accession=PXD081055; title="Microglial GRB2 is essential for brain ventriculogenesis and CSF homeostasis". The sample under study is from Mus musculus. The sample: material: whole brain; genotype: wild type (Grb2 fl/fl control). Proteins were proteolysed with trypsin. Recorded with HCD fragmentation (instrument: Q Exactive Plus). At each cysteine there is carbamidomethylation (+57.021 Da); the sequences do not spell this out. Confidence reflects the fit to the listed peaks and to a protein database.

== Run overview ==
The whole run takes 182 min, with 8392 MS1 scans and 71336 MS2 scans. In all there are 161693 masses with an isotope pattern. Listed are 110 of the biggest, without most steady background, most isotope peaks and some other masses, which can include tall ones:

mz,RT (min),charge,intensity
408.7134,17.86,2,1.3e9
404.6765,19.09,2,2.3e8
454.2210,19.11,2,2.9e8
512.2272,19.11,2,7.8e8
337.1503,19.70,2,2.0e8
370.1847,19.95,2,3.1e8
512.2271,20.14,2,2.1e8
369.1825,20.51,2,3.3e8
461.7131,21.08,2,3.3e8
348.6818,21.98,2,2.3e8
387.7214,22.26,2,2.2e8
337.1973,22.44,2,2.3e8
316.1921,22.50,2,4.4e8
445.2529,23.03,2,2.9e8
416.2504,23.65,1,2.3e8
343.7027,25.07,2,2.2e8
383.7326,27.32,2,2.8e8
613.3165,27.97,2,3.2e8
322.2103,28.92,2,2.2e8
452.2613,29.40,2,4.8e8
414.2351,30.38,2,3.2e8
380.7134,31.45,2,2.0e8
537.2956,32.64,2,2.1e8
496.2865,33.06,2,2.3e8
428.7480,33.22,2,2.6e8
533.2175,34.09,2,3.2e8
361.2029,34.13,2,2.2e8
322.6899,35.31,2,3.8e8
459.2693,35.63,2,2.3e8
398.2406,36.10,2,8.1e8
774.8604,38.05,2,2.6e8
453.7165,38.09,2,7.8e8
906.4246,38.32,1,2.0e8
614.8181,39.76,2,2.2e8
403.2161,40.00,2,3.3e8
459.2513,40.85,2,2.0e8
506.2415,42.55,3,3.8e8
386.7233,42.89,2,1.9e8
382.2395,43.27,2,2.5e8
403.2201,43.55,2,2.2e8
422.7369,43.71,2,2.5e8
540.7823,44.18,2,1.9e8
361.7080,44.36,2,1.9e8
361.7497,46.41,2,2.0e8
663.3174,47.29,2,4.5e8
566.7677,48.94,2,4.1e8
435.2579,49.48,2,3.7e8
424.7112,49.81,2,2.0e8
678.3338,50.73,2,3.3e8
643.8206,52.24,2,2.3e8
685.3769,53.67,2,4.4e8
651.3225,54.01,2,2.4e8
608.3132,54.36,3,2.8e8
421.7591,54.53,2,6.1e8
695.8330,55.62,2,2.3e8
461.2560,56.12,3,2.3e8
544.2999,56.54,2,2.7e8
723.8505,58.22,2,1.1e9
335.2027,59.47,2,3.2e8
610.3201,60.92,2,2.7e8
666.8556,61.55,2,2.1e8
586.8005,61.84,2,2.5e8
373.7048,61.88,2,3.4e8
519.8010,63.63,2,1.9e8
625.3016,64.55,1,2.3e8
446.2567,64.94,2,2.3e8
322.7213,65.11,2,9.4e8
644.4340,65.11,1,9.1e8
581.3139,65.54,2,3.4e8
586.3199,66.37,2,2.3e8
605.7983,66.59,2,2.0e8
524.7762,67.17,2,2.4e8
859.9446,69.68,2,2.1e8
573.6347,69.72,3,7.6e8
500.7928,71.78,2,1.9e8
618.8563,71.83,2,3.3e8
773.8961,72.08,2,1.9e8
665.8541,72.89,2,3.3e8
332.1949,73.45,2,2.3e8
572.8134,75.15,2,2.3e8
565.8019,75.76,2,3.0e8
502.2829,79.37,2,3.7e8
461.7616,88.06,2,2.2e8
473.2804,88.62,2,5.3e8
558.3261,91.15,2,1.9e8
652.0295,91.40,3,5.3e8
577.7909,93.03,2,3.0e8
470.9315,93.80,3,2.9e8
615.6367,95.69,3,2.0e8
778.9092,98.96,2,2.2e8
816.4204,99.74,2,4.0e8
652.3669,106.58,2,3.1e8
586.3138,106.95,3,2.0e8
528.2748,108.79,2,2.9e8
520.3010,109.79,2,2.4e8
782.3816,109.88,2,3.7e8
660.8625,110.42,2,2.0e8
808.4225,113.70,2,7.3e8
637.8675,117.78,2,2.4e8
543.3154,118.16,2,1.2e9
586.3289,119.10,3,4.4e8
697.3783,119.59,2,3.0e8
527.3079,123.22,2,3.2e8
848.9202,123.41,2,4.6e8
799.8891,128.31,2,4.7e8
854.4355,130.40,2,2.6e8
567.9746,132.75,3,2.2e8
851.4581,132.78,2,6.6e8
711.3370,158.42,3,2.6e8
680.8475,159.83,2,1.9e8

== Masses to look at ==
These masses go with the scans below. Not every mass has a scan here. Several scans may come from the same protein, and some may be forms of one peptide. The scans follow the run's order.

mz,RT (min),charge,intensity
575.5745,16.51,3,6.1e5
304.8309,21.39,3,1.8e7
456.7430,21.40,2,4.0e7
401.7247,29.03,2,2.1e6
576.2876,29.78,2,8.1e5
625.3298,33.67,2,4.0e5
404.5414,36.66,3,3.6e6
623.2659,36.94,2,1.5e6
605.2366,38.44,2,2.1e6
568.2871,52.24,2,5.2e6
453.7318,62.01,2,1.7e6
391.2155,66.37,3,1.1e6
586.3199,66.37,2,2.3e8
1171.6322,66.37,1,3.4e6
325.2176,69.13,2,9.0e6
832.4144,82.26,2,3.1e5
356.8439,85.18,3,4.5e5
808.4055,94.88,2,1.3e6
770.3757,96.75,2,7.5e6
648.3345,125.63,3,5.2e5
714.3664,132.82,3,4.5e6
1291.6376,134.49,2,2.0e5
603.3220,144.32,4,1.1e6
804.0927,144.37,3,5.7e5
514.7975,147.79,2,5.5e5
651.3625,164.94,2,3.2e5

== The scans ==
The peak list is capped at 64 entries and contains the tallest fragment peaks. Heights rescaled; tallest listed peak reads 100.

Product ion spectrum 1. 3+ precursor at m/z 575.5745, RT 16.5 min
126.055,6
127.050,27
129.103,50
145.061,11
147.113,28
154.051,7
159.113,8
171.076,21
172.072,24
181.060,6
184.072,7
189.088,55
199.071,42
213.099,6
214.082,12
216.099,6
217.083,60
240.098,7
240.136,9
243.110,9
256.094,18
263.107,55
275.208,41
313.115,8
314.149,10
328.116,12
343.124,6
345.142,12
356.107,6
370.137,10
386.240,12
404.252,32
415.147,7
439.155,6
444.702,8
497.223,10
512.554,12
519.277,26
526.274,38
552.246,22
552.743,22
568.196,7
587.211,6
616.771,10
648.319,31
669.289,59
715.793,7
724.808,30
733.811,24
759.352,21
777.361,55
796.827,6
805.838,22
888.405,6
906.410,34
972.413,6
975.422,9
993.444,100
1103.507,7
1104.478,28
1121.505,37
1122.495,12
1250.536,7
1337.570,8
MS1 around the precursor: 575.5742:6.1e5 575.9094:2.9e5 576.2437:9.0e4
Top hit: GGGSESEQSEEEDEKK (99%)
Protein: AP-3 complex subunit beta-2 (Ap3b2, Q9JME5)
Peak annotations:
y1: 147.11
y2: 275.21
y3: 404.25
y4: 519.28
y5: 648.32
y6: 777.36
y7: 906.41
y8: 993.44
y8^2: 497.22
y9: 1121.51
y10: 1250.54
y11: 1337.57
y11^2: 669.29
y12^2: 733.81
y14^2: 805.84
b3: 172.07
y1-H2O: 129.10
y3-H2O: 386.24
y6-H2O: 759.35
y7-H2O^2: 444.70
y8-H2O: 975.42
y9-NH3: 1104.48
y9-H2O^2: 552.25
y9-NH3^2: 552.74
y10-H2O^2: 616.77
y12-H2O^2: 724.81
y14-H2O^2: 796.83
b5-H2O: 370.14
internal GS-H2O: 127.05
internal GS: 145.06
internal SE-CO: 189.09
internal SE-H2O: 199.07
internal QS: 216.10
internal SE: 217.08
internal SEQ: 345.14

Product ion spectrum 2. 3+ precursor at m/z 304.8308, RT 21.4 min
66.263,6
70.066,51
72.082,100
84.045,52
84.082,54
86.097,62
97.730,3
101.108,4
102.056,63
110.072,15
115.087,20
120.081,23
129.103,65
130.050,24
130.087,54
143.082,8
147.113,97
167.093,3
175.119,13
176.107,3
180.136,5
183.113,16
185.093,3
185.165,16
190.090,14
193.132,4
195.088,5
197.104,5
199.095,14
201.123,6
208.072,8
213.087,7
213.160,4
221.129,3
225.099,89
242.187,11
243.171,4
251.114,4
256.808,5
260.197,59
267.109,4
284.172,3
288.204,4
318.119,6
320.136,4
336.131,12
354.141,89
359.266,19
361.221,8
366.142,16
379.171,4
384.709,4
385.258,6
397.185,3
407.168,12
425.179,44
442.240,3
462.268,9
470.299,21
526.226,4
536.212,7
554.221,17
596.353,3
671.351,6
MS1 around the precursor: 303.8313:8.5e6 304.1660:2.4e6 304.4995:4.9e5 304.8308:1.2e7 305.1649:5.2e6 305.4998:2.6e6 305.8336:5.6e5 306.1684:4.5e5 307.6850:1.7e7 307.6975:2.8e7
Top hit: SHEAEVLK (99%)
Protein: Stathmin (Stmn1, P54227)
Peak annotations:
y1: 147.11
y2: 260.20
y3: 359.27
y3^2: 180.14
b2: 225.10
b3: 354.14
b4: 425.18
b5: 554.22
y1-H2O: 129.10
y1-NH3: 130.09
y2-H2O: 242.19
y2-NH3: 243.17
y4-H2O: 470.30
b3-H2O: 336.13
b4-H2O: 407.17
b5-H2O: 536.21
a2: 197.10
a4: 397.19
a5: 526.23
internal VL-CO: 185.17
internal VL: 213.16
internal HE: 267.11
imm V: 72.08
imm E-H2O: 84.05
imm K-NH3: 84.08
imm L/I: 86.10
imm K: 101.11
imm E: 102.06
imm H: 110.07

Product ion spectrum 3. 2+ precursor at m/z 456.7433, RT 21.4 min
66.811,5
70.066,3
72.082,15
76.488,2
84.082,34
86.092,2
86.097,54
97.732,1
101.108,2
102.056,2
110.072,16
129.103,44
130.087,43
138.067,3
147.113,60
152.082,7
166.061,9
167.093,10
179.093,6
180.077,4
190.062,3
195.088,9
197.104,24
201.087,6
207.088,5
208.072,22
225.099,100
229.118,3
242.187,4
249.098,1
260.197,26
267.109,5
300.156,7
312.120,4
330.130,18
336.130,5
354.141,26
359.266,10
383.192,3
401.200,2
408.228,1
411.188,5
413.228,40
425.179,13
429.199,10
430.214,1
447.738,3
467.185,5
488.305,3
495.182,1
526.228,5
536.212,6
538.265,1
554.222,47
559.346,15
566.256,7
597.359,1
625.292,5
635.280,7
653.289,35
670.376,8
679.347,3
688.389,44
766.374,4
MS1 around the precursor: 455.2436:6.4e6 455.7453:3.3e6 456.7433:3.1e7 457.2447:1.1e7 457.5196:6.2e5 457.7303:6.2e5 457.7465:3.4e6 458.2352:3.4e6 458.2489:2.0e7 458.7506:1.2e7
Same neutral mass as scan 2, in a different charge state and at about the same time. The peaks in common include that scan's b2, b3, b4, b5, y1, y2 and y3.
Top hit: SHEAEVLK (99%)
Protein: Stathmin (Stmn1, P54227)
Peak annotations:
y1: 147.11
y2: 260.20
y3: 359.27
y4: 488.31
y5: 559.35
y6: 688.39
y7^2: 413.23
b2: 225.10
b3: 354.14
b4: 425.18
b5: 554.22
b6: 653.29
b7: 766.37
y1-H2O: 129.10
y1-NH3: 130.09
y2-H2O: 242.19
y6-H2O: 670.38
b2-H2O: 207.09
b3-H2O: 336.13
b5-H2O: 536.21
b6-H2O: 635.28
a2: 197.10
a5: 526.23
a6: 625.29
precursor-H2O^2: 447.74
internal EA: 201.09
internal EV: 229.12
internal HE-H2O: 249.10
internal HE: 267.11
internal AEV: 300.16
internal EAE-H2O: 312.12
internal EAE: 330.13
internal EAEV: 429.20
imm V: 72.08
imm K-NH3: 84.08
imm L/I: 86.10
imm K: 101.11
imm E: 102.06
imm H: 110.07

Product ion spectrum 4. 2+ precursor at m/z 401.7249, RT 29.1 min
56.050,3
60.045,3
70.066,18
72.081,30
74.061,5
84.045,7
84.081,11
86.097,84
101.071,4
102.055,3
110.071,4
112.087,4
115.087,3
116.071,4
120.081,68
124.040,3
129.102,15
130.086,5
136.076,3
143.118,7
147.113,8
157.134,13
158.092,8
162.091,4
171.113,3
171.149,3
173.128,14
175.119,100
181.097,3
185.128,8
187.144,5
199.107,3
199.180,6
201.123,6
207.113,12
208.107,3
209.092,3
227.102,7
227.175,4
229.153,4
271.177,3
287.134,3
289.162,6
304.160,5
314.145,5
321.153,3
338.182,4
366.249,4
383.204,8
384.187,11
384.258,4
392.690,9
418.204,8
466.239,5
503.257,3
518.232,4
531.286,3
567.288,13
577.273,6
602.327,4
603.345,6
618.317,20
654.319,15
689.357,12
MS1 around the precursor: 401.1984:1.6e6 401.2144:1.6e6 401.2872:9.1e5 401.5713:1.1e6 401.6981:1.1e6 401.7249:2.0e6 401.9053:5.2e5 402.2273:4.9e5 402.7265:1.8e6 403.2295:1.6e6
Top hit: IASLEGGR (95%)
Protein: Transmembrane protein 132A (Tmem132a, Q922P8)
Peak annotations:
y1: 175.12
y3: 289.16
y4: 418.20
y5: 531.29
y6: 618.32
y7: 689.36
b2: 185.13
y1-NH3: 158.09
a2: 157.13
imm S: 60.05
imm E-H2O: 84.05
imm L/I: 86.10
imm E: 102.06
imm R-NH3: 112.09

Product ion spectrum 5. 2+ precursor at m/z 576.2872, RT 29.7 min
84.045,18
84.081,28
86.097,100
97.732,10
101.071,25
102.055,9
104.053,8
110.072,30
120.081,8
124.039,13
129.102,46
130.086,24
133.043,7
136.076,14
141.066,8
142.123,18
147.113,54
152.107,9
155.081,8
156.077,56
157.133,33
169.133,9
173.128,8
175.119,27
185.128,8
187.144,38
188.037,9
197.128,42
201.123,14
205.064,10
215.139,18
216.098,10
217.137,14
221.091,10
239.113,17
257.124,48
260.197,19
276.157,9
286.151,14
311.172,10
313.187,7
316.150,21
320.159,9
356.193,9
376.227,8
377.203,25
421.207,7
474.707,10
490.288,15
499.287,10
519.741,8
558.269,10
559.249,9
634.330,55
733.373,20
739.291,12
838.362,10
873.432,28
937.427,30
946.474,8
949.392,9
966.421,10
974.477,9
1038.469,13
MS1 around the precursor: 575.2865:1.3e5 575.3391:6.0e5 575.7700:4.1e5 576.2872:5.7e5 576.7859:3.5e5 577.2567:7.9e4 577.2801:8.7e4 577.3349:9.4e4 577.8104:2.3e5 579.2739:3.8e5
Top hit: LTGM[Oxidation]NEITEK (99%)
Protein: AP-3 complex subunit beta-2 (Ap3b2, Q9JME5)
Peak annotations:
y1: 147.11
y2: 276.16
y3: 377.20
y4: 490.29
y6: 733.37
y8: 937.43
y9: 1038.47
y9^2: 519.74
b2: 215.14
y1-H2O: 129.10
y1-NH3: 130.09
y8-CH4SO: 873.43
y9-CH4SO: 974.48
b2-H2O: 197.13
a2: 187.14
imm E-H2O: 84.05
imm K-NH3: 84.08
imm L/I: 86.10
imm E: 102.06
imm M: 104.05

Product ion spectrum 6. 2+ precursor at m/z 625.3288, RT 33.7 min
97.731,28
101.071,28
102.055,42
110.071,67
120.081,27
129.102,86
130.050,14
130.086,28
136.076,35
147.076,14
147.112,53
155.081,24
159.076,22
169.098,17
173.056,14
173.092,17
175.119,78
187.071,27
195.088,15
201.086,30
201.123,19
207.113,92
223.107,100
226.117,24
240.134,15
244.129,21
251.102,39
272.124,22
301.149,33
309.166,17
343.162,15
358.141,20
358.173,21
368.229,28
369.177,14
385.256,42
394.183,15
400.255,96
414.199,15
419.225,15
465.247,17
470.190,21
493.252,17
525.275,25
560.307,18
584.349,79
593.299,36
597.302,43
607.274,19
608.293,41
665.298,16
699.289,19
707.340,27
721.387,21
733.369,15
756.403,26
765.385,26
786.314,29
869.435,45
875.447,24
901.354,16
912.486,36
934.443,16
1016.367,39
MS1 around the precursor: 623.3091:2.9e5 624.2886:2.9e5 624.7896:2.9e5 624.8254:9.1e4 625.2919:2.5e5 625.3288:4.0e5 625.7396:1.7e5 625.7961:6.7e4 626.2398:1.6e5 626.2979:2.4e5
Top hit: AGAHGVGDPAAAVR with an M+1 precursor (85%)
Protein: CAP-Gly domain-containing linker protein 3 (Clip3, B9EHT4)
Peak annotations:
y1: 175.12
y6: 584.35
y8: 756.40
y10: 912.49
y11^2: 525.28
b5: 394.18
b6: 493.25
b8: 665.30
y9-H2O^2: 419.23
a2: 101.07
internal PAA: 240.13
internal VGD: 272.12
internal VGDP: 369.18
imm H: 110.07

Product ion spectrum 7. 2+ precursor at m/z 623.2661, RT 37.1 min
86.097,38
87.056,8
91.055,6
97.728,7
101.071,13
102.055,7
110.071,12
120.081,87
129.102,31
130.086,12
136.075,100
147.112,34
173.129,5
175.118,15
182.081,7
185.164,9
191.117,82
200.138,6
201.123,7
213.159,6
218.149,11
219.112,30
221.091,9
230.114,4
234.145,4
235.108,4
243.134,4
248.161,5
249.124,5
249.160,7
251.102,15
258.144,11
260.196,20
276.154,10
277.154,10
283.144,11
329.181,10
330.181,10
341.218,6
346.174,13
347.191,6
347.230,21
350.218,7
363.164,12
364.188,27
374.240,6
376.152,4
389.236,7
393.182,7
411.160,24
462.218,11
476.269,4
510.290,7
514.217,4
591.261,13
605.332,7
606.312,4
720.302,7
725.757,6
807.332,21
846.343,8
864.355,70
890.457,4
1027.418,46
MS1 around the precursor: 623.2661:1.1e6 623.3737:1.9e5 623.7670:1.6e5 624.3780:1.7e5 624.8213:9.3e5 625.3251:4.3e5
Top hit: AFYGSEEDEAK (99%)
Protein: AP-3 complex subunit beta-2 (Ap3b2, Q9JME5)
Peak annotations:
y1: 147.11
y2: 218.15
y3: 347.19
y4: 462.22
y5: 591.26
y6: 720.30
y7: 807.33
y8: 864.36
y9: 1027.42
y9^2: 514.22
b2: 219.11
y1-H2O: 129.10
y1-NH3: 130.09
y2-H2O: 200.14
y2-NH3: 201.12
y3-H2O: 329.18
y8-H2O: 846.34
a2: 191.12
internal YG: 221.09
imm E: 102.06
imm F: 120.08
imm Y: 136.08

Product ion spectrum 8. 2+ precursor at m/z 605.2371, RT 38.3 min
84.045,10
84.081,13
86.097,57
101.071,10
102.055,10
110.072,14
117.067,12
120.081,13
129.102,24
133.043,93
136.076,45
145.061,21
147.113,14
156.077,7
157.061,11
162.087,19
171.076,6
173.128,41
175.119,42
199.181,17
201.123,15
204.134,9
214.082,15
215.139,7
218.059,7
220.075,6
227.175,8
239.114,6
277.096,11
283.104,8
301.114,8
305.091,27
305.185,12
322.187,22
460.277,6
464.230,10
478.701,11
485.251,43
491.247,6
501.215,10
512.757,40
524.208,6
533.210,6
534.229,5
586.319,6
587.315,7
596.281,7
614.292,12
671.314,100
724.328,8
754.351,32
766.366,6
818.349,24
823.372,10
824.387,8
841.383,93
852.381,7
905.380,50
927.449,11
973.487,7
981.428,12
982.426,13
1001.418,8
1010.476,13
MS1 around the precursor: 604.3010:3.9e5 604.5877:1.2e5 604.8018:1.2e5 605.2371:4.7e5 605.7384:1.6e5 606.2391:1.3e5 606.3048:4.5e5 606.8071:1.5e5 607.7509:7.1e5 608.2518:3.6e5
Top hit: SGCSM[Oxidation]GEYFR (99%)
Protein: ATP synthase F(1) complex subunit alpha, mitochondrial (Atp5f1a, Q03265)
Peak annotations:
y1: 175.12
y2: 322.19
y3: 485.25
y4: 614.29
y5: 671.31
y6: 818.35
y7: 905.38
y8^2: 533.21
b2: 145.06
b3: 305.09
y4-H2O: 596.28
y6-CH4SO: 754.35
y7-CH4SO: 841.38
y8-CH4SO: 1001.42
y8-H2O^2: 524.21
a2: 117.07
a3: 277.10
imm E-H2O: 84.05
imm E: 102.06
imm F: 120.08
imm C(cam): 133.04
imm Y: 136.08

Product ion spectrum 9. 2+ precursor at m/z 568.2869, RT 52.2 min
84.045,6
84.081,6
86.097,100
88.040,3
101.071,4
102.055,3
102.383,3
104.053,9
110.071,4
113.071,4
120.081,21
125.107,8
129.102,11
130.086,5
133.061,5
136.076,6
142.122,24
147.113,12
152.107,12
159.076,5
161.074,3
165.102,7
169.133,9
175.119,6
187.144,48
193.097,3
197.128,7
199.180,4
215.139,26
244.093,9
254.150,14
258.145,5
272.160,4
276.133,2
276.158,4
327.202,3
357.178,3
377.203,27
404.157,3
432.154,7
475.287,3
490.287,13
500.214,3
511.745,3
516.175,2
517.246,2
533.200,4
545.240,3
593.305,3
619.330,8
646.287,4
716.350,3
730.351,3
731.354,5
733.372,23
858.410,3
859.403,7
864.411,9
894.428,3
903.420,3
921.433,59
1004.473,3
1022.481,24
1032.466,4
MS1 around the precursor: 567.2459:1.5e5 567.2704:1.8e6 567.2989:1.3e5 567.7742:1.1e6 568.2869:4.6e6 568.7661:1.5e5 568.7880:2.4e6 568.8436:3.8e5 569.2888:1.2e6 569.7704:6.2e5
Compared with scan 5, the neutral mass is about 16.00 Da lighter. The peaks in common include scan 5's b2, y1, y2, y3, y4 and y6. Shifted by that mass, divided by the ion's charge: that scan's y8 to 921.43, y9 to 1022.48, y9^2 to 511.75.
Top hit: LTGMNEITEK (99%)
Protein: AP-3 complex subunit beta-2 (Ap3b2, Q9JME5)
Peak annotations:
y1: 147.11
y2: 276.16
y3: 377.20
y4: 490.29
y5: 619.33
y6: 733.37
y7: 864.41
y8: 921.43
y9: 1022.48
y9^2: 511.75
b2: 215.14
b3: 272.16
b5: 517.25
b6: 646.29
y1-H2O: 129.10
y1-NH3: 130.09
y2-H2O: 258.15
y6-NH3: 716.35
y8-H2O: 903.42
y9-H2O: 1004.47
b2-H2O: 197.13
b3-H2O: 254.15
b5-NH3: 500.21
a2: 187.14
internal TG: 159.08
internal NE: 244.09
internal NEI: 357.18
internal TGMN: 404.16
internal GMNE: 432.15
imm E-H2O: 84.05
imm K-NH3: 84.08
imm L/I: 86.10
imm E: 102.06
imm M: 104.05

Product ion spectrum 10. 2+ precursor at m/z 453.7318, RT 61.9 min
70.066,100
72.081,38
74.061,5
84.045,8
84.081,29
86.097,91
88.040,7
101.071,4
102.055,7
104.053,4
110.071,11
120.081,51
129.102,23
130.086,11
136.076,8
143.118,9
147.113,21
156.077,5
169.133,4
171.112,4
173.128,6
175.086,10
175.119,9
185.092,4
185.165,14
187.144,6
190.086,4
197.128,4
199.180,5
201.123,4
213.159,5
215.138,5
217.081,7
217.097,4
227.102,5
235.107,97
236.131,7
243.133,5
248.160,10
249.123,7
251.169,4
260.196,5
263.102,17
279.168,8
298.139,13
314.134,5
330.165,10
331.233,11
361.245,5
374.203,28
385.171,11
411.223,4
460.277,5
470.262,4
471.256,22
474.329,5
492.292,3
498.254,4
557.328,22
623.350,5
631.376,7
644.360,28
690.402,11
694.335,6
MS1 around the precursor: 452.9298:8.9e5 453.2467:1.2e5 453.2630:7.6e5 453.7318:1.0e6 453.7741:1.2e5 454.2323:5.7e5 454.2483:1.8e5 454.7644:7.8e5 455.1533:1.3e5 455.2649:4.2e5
Top hit: DFSPEALK (99%)
Protein: Eukaryotic translation initiation factor 3 subunit H (Eif3h, Q91WK2)
Peak annotations:
y1: 147.11
y2: 260.20
y3: 331.23
y4: 460.28
y5: 557.33
y5^2: 279.17
y6: 644.36
b2: 263.10
y1-H2O: 129.10
y1-NH3: 130.09
a1: 88.04
a2: 235.11
internal SP: 185.09
internal PE: 227.10
internal PEA: 298.14
internal SPE: 314.13
internal SPEA: 385.17
internal PEAL: 411.22
imm P: 70.07
imm E-H2O: 84.05
imm K-NH3: 84.08
imm L/I: 86.10
imm E: 102.06
imm F: 120.08

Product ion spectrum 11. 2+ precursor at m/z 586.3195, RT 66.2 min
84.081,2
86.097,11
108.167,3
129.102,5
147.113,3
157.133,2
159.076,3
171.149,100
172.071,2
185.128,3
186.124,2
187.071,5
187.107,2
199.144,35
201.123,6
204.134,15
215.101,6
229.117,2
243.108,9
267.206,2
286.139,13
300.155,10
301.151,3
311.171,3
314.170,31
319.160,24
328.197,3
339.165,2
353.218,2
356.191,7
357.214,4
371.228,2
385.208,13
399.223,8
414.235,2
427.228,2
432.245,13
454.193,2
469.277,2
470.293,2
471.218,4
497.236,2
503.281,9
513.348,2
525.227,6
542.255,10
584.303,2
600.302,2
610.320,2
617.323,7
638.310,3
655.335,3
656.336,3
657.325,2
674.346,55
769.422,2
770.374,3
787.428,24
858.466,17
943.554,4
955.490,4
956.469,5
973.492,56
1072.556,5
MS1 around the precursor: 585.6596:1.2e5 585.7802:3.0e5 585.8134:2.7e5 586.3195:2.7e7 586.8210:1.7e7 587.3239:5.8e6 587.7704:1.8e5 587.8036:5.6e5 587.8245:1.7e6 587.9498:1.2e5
Top hit: VVDALGNAIDGK (99%)
Protein: ATP synthase F(1) complex subunit alpha, mitochondrial (Atp5f1a, Q03265)
Peak annotations:
y1: 147.11
y2: 204.13
y3: 319.16
y4: 432.25
y5: 503.28
y6: 617.32
y7: 674.35
y8: 787.43
y9: 858.47
y10: 973.49
y11: 1072.56
b2: 199.14
b3: 314.17
b4: 385.21
y1-H2O: 129.10
y2-H2O: 186.12
y2-NH3: 187.11
y3-H2O: 301.15
y4-H2O: 414.24
y6-NH3: 600.30
y7-H2O: 656.34
y7-NH3: 657.33
y8-H2O: 769.42
y10-H2O: 955.49
y10-NH3: 956.47
a2: 171.15
a4: 357.21
internal AL-CO: 157.13
internal DA-CO: 159.08
internal GN: 172.07
internal AL: 185.13
internal DA: 187.07
internal ID-CO: 201.12
internal VD: 215.10
internal ID: 229.12
internal GNA: 243.11
internal VDA: 286.14
internal DAL: 300.16
internal ALGN: 356.19
internal VDAL: 399.22
imm K-NH3: 84.08
imm L/I: 86.10

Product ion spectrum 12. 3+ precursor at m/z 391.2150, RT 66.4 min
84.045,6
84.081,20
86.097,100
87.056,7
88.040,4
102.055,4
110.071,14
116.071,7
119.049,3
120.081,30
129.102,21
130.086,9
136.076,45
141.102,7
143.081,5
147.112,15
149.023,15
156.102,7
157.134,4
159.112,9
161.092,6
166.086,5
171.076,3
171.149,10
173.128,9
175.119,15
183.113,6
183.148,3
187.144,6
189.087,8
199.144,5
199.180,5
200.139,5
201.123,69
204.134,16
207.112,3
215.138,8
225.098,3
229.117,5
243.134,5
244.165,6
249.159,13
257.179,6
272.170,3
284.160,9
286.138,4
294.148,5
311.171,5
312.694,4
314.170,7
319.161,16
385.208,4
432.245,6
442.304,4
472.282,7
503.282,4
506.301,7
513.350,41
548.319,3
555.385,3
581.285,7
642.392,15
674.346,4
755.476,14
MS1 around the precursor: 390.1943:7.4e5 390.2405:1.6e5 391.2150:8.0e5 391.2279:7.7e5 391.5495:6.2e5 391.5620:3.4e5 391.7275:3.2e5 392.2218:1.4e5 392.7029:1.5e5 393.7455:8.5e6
Same neutral mass as scan 11, in a different charge state and at about the same time. Shared peaks include that scan's b3, b4, y1, y2, y3, y4, y5 and y7.
Top hit: VVDALGNAIDGK (99%)
Protein: ATP synthase F(1) complex subunit alpha, mitochondrial (Atp5f1a, Q03265)
Peak annotations:
y1: 147.11
y2: 204.13
y3: 319.16
y4: 432.25
y5: 503.28
y7: 674.35
b2: 199.14
b3: 314.17
b4: 385.21
y1-H2O: 129.10
y1-NH3: 130.09
a2: 171.15
internal VDA: 286.14
imm K-NH3: 84.08
imm L/I: 86.10
imm N: 87.06
imm D: 88.04

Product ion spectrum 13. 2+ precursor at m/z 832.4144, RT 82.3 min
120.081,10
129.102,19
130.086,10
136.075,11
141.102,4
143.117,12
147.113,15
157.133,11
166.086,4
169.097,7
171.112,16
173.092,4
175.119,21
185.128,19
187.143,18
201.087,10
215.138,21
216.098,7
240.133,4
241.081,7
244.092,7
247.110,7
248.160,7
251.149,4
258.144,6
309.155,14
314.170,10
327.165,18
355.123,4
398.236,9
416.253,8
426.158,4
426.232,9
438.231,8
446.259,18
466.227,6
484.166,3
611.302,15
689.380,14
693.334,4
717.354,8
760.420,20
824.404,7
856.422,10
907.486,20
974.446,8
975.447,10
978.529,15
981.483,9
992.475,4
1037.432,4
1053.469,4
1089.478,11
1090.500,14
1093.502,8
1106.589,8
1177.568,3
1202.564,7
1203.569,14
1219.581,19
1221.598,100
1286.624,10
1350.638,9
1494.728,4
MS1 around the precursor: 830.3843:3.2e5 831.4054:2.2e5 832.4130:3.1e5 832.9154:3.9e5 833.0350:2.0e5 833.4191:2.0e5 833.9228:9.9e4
Top hit: IAEEN[Deamidated]GAAFAGGTDLVK (99%)
Protein: Large ribosomal subunit protein uL1m (Mrpl1, Q99N96)
Peak annotations:
y1: 147.11
y7: 689.38
y8: 760.42
y9: 907.49
y10: 978.53
y12: 1106.59
y13: 1221.60
y13^2: 611.30
y14: 1350.64
b2: 185.13
b3: 314.17
b10: 975.45
b12: 1089.48
y1-H2O: 129.10
y1-NH3: 130.09
a2: 157.13
internal AE-CO: 173.09
internal AE: 201.09
internal GGT: 216.10
internal N[Deamidated]GA: 244.09
imm F: 120.08

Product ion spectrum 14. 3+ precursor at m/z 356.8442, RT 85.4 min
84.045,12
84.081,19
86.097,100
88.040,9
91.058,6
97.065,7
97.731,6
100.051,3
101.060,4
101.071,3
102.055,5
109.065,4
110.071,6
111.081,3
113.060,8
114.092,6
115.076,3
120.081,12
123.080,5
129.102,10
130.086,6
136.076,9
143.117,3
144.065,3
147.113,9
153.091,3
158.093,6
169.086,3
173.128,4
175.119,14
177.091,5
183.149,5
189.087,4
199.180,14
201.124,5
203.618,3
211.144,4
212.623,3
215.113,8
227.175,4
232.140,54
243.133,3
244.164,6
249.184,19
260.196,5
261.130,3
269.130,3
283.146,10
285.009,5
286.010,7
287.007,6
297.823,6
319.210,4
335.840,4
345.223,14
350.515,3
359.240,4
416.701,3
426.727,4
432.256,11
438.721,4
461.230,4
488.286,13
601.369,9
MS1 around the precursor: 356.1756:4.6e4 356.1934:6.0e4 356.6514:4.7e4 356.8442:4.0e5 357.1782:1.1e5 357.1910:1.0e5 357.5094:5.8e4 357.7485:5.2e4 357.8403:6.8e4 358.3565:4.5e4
Top hit: LYSLDSDQK (35%)
Protein: AP-3 complex subunit beta-2 (Ap3b2, Q9JME5), if the peptide is right
Peak annotations:
y1: 147.11
y1-H2O: 129.10
y1-NH3: 130.09
imm Q-NH3: 84.05
imm K-NH3: 84.08
imm L/I: 86.10
imm D: 88.04
imm Q: 101.07
imm Y: 136.08

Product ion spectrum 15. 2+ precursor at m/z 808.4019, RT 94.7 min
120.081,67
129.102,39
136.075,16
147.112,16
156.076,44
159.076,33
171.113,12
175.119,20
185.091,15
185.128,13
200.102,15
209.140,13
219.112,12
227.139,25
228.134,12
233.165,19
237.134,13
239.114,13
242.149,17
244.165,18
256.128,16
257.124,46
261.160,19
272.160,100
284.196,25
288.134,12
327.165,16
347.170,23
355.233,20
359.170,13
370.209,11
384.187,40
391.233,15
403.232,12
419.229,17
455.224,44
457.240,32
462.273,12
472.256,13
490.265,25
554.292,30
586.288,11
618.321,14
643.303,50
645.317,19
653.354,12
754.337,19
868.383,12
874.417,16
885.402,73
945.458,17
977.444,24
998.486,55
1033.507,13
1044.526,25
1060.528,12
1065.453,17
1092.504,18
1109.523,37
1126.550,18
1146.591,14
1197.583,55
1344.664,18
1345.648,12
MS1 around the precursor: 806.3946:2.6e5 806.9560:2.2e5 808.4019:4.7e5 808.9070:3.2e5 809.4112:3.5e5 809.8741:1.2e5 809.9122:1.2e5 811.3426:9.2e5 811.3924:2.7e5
Top hit: SALFAQINQGESITH (90%)
Protein: Adenylyl cyclase-associated protein 1 (Cap1, P40124)
Peak annotations:
y1: 156.08
y2: 257.12
y3: 370.21
y4: 457.24
y5: 586.29
y6: 643.30
y8: 885.40
y9: 998.49
y10: 1126.55
y11: 1197.58
y12: 1344.66
b2: 159.08
b3: 272.16
b4: 419.23
b5: 490.27
b6: 618.32
y2-H2O: 239.11
y7-NH3: 754.34
y8-NH3: 868.38
y10-NH3: 1109.52
b5-H2O: 472.26
a3: 244.17
a4: 391.23
a5: 462.27
internal AL: 185.13
internal AQ: 200.10
internal FA: 219.11
internal IN: 228.13
internal LF-CO: 233.17
internal QI: 242.15
internal LF: 261.16
internal FAQ: 347.17
internal ALFA: 403.23
imm F: 120.08

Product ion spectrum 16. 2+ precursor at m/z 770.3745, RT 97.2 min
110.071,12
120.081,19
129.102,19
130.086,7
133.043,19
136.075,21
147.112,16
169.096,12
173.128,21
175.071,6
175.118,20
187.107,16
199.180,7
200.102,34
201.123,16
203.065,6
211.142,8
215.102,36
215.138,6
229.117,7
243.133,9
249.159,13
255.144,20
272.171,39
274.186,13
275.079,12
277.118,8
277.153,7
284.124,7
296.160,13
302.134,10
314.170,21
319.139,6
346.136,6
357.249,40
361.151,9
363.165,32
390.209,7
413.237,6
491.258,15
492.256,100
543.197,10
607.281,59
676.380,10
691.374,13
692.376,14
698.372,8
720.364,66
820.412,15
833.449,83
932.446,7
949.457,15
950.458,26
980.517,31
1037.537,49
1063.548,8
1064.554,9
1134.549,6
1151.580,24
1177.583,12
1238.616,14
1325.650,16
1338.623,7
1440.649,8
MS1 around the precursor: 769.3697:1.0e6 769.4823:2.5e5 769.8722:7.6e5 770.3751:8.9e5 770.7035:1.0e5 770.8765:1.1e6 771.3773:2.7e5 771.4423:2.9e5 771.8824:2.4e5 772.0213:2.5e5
Top hit: VDSSNGFLIDGYPR (99%)
Protein: Adenylate kinase isoenzyme 1 (Ak1, Q9R0Y5)
Peak annotations:
y1: 175.12
y2: 272.17
y4: 492.26
y5: 607.28
y6: 720.36
y7: 833.45
y8: 980.52
y9: 1037.54
y10: 1151.58
y11: 1238.62
y12: 1325.65
b2: 215.10
b3: 302.13
y2-NH3: 255.14
y10-NH3: 1134.55
b3-H2O: 284.12
b6-NH3: 543.20
a2: 187.11
internal SS: 175.07
internal DS: 203.07
internal ID: 229.12
internal NGF: 319.14
internal SSNG: 346.14
imm F: 120.08
imm Y: 136.08
Probable second peptide in the scan: SLCNLEESITSAGR (2+), giving b2 201.12, b3 361.15, y4 390.21, y5 491.26, y7 691.37, y8 820.41, y9 949.46

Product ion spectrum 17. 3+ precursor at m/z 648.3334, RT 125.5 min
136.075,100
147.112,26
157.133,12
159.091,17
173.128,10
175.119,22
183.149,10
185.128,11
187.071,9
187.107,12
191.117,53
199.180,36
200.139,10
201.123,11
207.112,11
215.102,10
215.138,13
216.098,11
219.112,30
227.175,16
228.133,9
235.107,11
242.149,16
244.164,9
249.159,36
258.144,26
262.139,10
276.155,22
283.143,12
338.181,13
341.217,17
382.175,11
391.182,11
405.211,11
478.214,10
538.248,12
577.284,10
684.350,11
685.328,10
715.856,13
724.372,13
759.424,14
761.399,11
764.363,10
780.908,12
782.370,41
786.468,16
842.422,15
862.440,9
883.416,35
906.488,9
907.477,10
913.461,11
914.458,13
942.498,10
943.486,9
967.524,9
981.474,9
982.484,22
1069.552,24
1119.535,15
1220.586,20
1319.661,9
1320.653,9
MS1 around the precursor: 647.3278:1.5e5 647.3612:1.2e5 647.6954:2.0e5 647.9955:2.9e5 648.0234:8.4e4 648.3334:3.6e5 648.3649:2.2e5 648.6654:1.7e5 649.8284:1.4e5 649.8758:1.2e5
Top hit: FAYIQVTHVTPFFDEK with an M+1 precursor (90%)
Peak annotations:
y1: 147.11
y2: 276.16
y3: 391.18
y4: 538.25
y5: 685.33
y6: 782.37
y7: 883.42
y8: 982.48
y9: 1119.54
y10: 1220.59
y11: 1319.66
y12^2: 724.37
y13^2: 780.91
y14^2: 862.44
b2: 219.11
b3: 382.18
y2-H2O: 258.14
y6-H2O: 764.36
y12-NH3^2: 715.86
a2: 191.12
internal VT-CO: 173.13
internal QV-CO: 200.14
internal VT: 201.12
internal AY-CO: 207.11
internal QV: 228.13
internal AY: 235.11
internal IQ: 242.15
internal VTH: 338.18
internal IQV: 341.22
internal YIQ: 405.21
imm Y: 136.08

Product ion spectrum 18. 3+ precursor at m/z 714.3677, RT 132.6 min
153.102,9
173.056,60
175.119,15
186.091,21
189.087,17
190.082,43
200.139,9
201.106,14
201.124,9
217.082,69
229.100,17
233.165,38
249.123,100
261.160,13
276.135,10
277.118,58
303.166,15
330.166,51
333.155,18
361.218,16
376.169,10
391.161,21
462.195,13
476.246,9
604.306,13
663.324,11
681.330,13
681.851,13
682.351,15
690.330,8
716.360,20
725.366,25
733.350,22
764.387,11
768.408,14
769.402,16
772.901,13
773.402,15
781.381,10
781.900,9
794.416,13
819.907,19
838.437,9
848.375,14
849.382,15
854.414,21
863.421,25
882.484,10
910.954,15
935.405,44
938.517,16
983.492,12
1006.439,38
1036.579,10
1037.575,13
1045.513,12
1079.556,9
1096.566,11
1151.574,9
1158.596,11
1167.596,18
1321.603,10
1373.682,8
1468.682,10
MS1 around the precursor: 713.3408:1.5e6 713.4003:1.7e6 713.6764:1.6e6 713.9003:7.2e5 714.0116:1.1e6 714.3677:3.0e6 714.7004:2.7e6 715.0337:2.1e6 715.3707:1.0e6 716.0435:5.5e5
Top hit: FENAFLSHVISQHQSLLGN (99%)
Protein: ATP synthase F(1) complex subunit alpha, mitochondrial (Atp5f1a, Q03265)
Peak annotations:
y2: 190.08
y3: 303.17
y7: 768.41
y9: 983.49
y10: 1096.57
b2: 277.12
b3: 391.16
b4: 462.20
b9: 1045.51
b10: 1158.60
b12: 1373.68
b14^2: 819.91
b15^2: 863.42
y2-NH3: 173.06
y10-NH3: 1079.56
b15-H2O^2: 854.41
b16-H2O^2: 910.95
a2: 249.12
internal NAF: 333.16

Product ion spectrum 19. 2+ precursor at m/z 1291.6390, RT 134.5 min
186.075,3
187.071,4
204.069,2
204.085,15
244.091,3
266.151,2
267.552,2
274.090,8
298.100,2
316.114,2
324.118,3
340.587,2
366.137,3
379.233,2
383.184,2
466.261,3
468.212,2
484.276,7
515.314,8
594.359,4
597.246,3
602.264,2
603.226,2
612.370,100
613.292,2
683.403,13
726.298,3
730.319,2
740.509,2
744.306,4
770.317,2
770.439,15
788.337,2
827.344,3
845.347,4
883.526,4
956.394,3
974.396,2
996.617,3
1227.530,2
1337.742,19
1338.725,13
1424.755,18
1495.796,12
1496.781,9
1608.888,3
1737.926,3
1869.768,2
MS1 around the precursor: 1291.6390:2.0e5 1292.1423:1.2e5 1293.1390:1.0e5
Top hit: ELGEGEETELASPEDLLSAPPALSK (99%)
Protein: Reticulophagy regulator 2 (Retreg2, Q6NS82)
Peak annotations:
y5: 515.31
y6: 612.37
y7: 683.40
y8: 770.44
y9: 883.53
y10: 996.62
y13: 1337.74
y14: 1424.76
y15: 1495.80
y16: 1608.89
y17: 1737.93
b7: 744.31
b8: 845.35
b9: 974.40
y6-H2O: 594.36
b5-H2O: 468.21
b6-H2O: 597.25
b7-H2O: 726.30
b8-H2O: 827.34
b9-H2O: 956.39
b12-H2O: 1227.53
internal GE: 187.07
internal GEG: 244.09
internal APP: 266.15
internal EGE-H2O: 298.10
internal EGE: 316.11
internal PPAL: 379.23

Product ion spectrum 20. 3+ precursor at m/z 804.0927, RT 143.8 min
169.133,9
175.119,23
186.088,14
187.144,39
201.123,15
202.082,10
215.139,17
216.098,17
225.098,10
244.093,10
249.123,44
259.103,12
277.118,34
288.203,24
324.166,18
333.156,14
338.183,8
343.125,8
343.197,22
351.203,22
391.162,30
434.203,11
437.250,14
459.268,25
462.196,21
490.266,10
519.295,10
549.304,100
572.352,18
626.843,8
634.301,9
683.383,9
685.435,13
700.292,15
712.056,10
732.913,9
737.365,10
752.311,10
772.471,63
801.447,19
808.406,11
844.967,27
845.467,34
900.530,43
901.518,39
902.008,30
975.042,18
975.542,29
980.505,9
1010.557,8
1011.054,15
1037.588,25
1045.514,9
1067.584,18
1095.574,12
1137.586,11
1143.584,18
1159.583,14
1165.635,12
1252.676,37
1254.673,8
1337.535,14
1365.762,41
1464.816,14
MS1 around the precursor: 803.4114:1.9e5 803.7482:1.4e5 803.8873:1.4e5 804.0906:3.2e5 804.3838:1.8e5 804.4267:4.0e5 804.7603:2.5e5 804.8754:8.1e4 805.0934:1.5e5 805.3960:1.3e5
Compared with scan 18, this peptide measures about 269.18 Da heavier. Shared peaks include scan 18's b2, b3, b4 and b9. Shifted by that mass: scan 18's y2 to 459.27 (y4 here), y3 to 572.35 (y5 here), y7 to 1037.59 (y9 here), y9 to 1252.68 (y11 here), y10 to 1365.76 (y12 here).
Top hit: FENAFLSHVISQHQSLLGNIR (99%)
Protein: ATP synthase F(1) complex subunit alpha, mitochondrial (Atp5f1a, Q03265)
Peak annotations:
y1: 175.12
y2: 288.20
y4: 459.27
y5: 572.35
y6: 685.44
y7: 772.47
y8: 900.53
y9: 1037.59
y9^2: 519.30
y10: 1165.64
y11: 1252.68
y11^2: 626.84
y12: 1365.76
y12^2: 683.38
y13: 1464.82
y13^2: 732.91
y14^2: 801.45
y15^2: 844.97
y16^2: 901.52
y17^2: 975.04
y18^2: 1010.56
y19^2: 1067.58
y19^3: 712.06
b2: 277.12
b3: 391.16
b4: 462.20
b9: 1045.51
a2: 249.12
a4: 434.20
internal NA: 186.09
internal LS: 201.12
internal SQ: 216.10
internal SH: 225.10
internal EN: 244.09
internal SHV: 324.17
internal NAF: 333.16
internal LSH: 338.18
internal LSHV: 437.25
y15^2+i: 845.47
y17^2+i: 975.54
y18^2+i: 1011.05

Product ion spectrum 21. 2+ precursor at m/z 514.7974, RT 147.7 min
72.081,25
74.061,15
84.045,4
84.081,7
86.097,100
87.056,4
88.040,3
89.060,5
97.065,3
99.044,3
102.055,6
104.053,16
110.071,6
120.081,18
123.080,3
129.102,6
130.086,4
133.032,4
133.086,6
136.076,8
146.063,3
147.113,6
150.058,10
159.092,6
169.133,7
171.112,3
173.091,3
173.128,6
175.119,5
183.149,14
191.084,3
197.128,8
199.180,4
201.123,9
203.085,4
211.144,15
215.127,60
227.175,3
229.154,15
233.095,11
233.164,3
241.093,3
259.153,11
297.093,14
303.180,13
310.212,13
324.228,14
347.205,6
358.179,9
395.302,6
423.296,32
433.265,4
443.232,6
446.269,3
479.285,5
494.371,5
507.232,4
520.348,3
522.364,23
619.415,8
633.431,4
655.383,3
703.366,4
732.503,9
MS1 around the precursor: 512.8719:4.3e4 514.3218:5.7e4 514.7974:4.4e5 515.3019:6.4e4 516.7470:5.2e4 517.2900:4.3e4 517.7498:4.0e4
Top hit: VPIIVPIM[Oxidation]M (98%)
Protein: AP-3 complex subunit beta-2 (Ap3b2, Q9JME5)
Peak annotations:
y1: 150.06
y2: 297.09
y4: 507.23
b2: 197.13
b3: 310.21
b4: 423.30
b5: 522.36
b6: 619.42
b7: 732.50
y2-CH4SO: 233.10
y4-CH4SO: 443.23
y6-CH4SO: 655.38
a2: 169.13
a4: 395.30
a5: 494.37
internal PI-CO: 183.15
internal II-CO: 199.18
internal PI: 211.14
internal II: 227.18
internal PII: 324.23
internal PIM[Oxidation]: 358.18
internal PIIVP: 520.35
internal PIIVPI: 633.43
imm V: 72.08
imm L/I: 86.10
imm M: 104.05

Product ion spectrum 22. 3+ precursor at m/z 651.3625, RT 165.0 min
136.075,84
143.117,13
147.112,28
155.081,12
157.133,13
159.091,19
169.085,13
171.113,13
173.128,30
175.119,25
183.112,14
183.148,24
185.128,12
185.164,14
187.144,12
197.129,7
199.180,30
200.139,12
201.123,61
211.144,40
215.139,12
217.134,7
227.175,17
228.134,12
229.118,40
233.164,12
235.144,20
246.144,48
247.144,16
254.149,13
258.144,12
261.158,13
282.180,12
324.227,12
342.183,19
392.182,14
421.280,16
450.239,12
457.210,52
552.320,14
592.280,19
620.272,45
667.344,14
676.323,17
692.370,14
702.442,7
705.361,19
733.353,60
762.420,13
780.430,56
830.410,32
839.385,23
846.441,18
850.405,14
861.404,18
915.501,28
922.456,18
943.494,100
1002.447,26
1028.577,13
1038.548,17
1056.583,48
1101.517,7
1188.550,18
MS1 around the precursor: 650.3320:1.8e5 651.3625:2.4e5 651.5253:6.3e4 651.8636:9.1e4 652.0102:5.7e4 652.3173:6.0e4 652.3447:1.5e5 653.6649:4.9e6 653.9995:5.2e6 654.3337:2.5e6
Top hit: unknown

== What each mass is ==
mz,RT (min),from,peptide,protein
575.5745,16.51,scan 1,GGGSESEQSEEEDEKK,Ap3b2
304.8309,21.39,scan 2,SHEAEVLK,Stmn1
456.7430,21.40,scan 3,SHEAEVLK,Stmn1
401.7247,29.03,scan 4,IASLEGGR,Tmem132a
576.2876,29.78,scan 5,LTGM[Oxidation]NEITEK,Ap3b2
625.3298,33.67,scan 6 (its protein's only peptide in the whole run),AGAHGVGDPAAAVR with an M+1 precursor,Clip3 (rests on one peptide)
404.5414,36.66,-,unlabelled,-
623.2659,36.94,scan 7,AFYGSEEDEAK,Ap3b2
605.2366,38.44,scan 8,SGCSM[Oxidation]GEYFR,Atp5f1a
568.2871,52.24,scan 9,LTGMNEITEK,Ap3b2
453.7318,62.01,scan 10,DFSPEALK,Eif3h
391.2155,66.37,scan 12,VVDALGNAIDGK,Atp5f1a
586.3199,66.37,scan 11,VVDALGNAIDGK,Atp5f1a
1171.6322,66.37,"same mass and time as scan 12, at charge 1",VVDALGNAIDGK,Atp5f1a
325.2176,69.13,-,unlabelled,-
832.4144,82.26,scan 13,IAEEN[Deamidated]GAAFAGGTDLVK,Mrpl1
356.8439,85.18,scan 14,LYSLDSDQK (only a guess),"Ap3b2, if the peptide is right"
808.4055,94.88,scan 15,SALFAQINQGESITH,Cap1
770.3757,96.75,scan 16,VDSSNGFLIDGYPR,Ak1
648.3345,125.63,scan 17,FAYIQVTHVTPFFDEK with an M+1 precursor,-
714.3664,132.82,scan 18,FENAFLSHVISQHQSLLGN,Atp5f1a
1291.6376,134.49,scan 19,ELGEGEETELASPEDLLSAPPALSK,Retreg2
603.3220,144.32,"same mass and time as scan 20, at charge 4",FENAFLSHVISQHQSLLGNIR,Atp5f1a
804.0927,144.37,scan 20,FENAFLSHVISQHQSLLGNIR,Atp5f1a
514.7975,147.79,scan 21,VPIIVPIM[Oxidation]M,Ap3b2
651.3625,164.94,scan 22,unlabelled,-

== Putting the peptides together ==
- Scans 1, 5, 7, 9 and 21: 4 peptides of AP-3 complex subunit beta-2 (Ap3b2, Q9JME5). These scans cover residues 139-147, 268-278, 728-743 and 989-998 of its 1082 residues. Scan 14 may belong here too.
- Scans 8, 11, 12, 18 and 20: 4 peptides of ATP synthase F(1) complex subunit alpha, mitochondrial (Atp5f1a, Q03265). These scans cover residues 150-161, 292-301 and 507-527 of its 553 residues.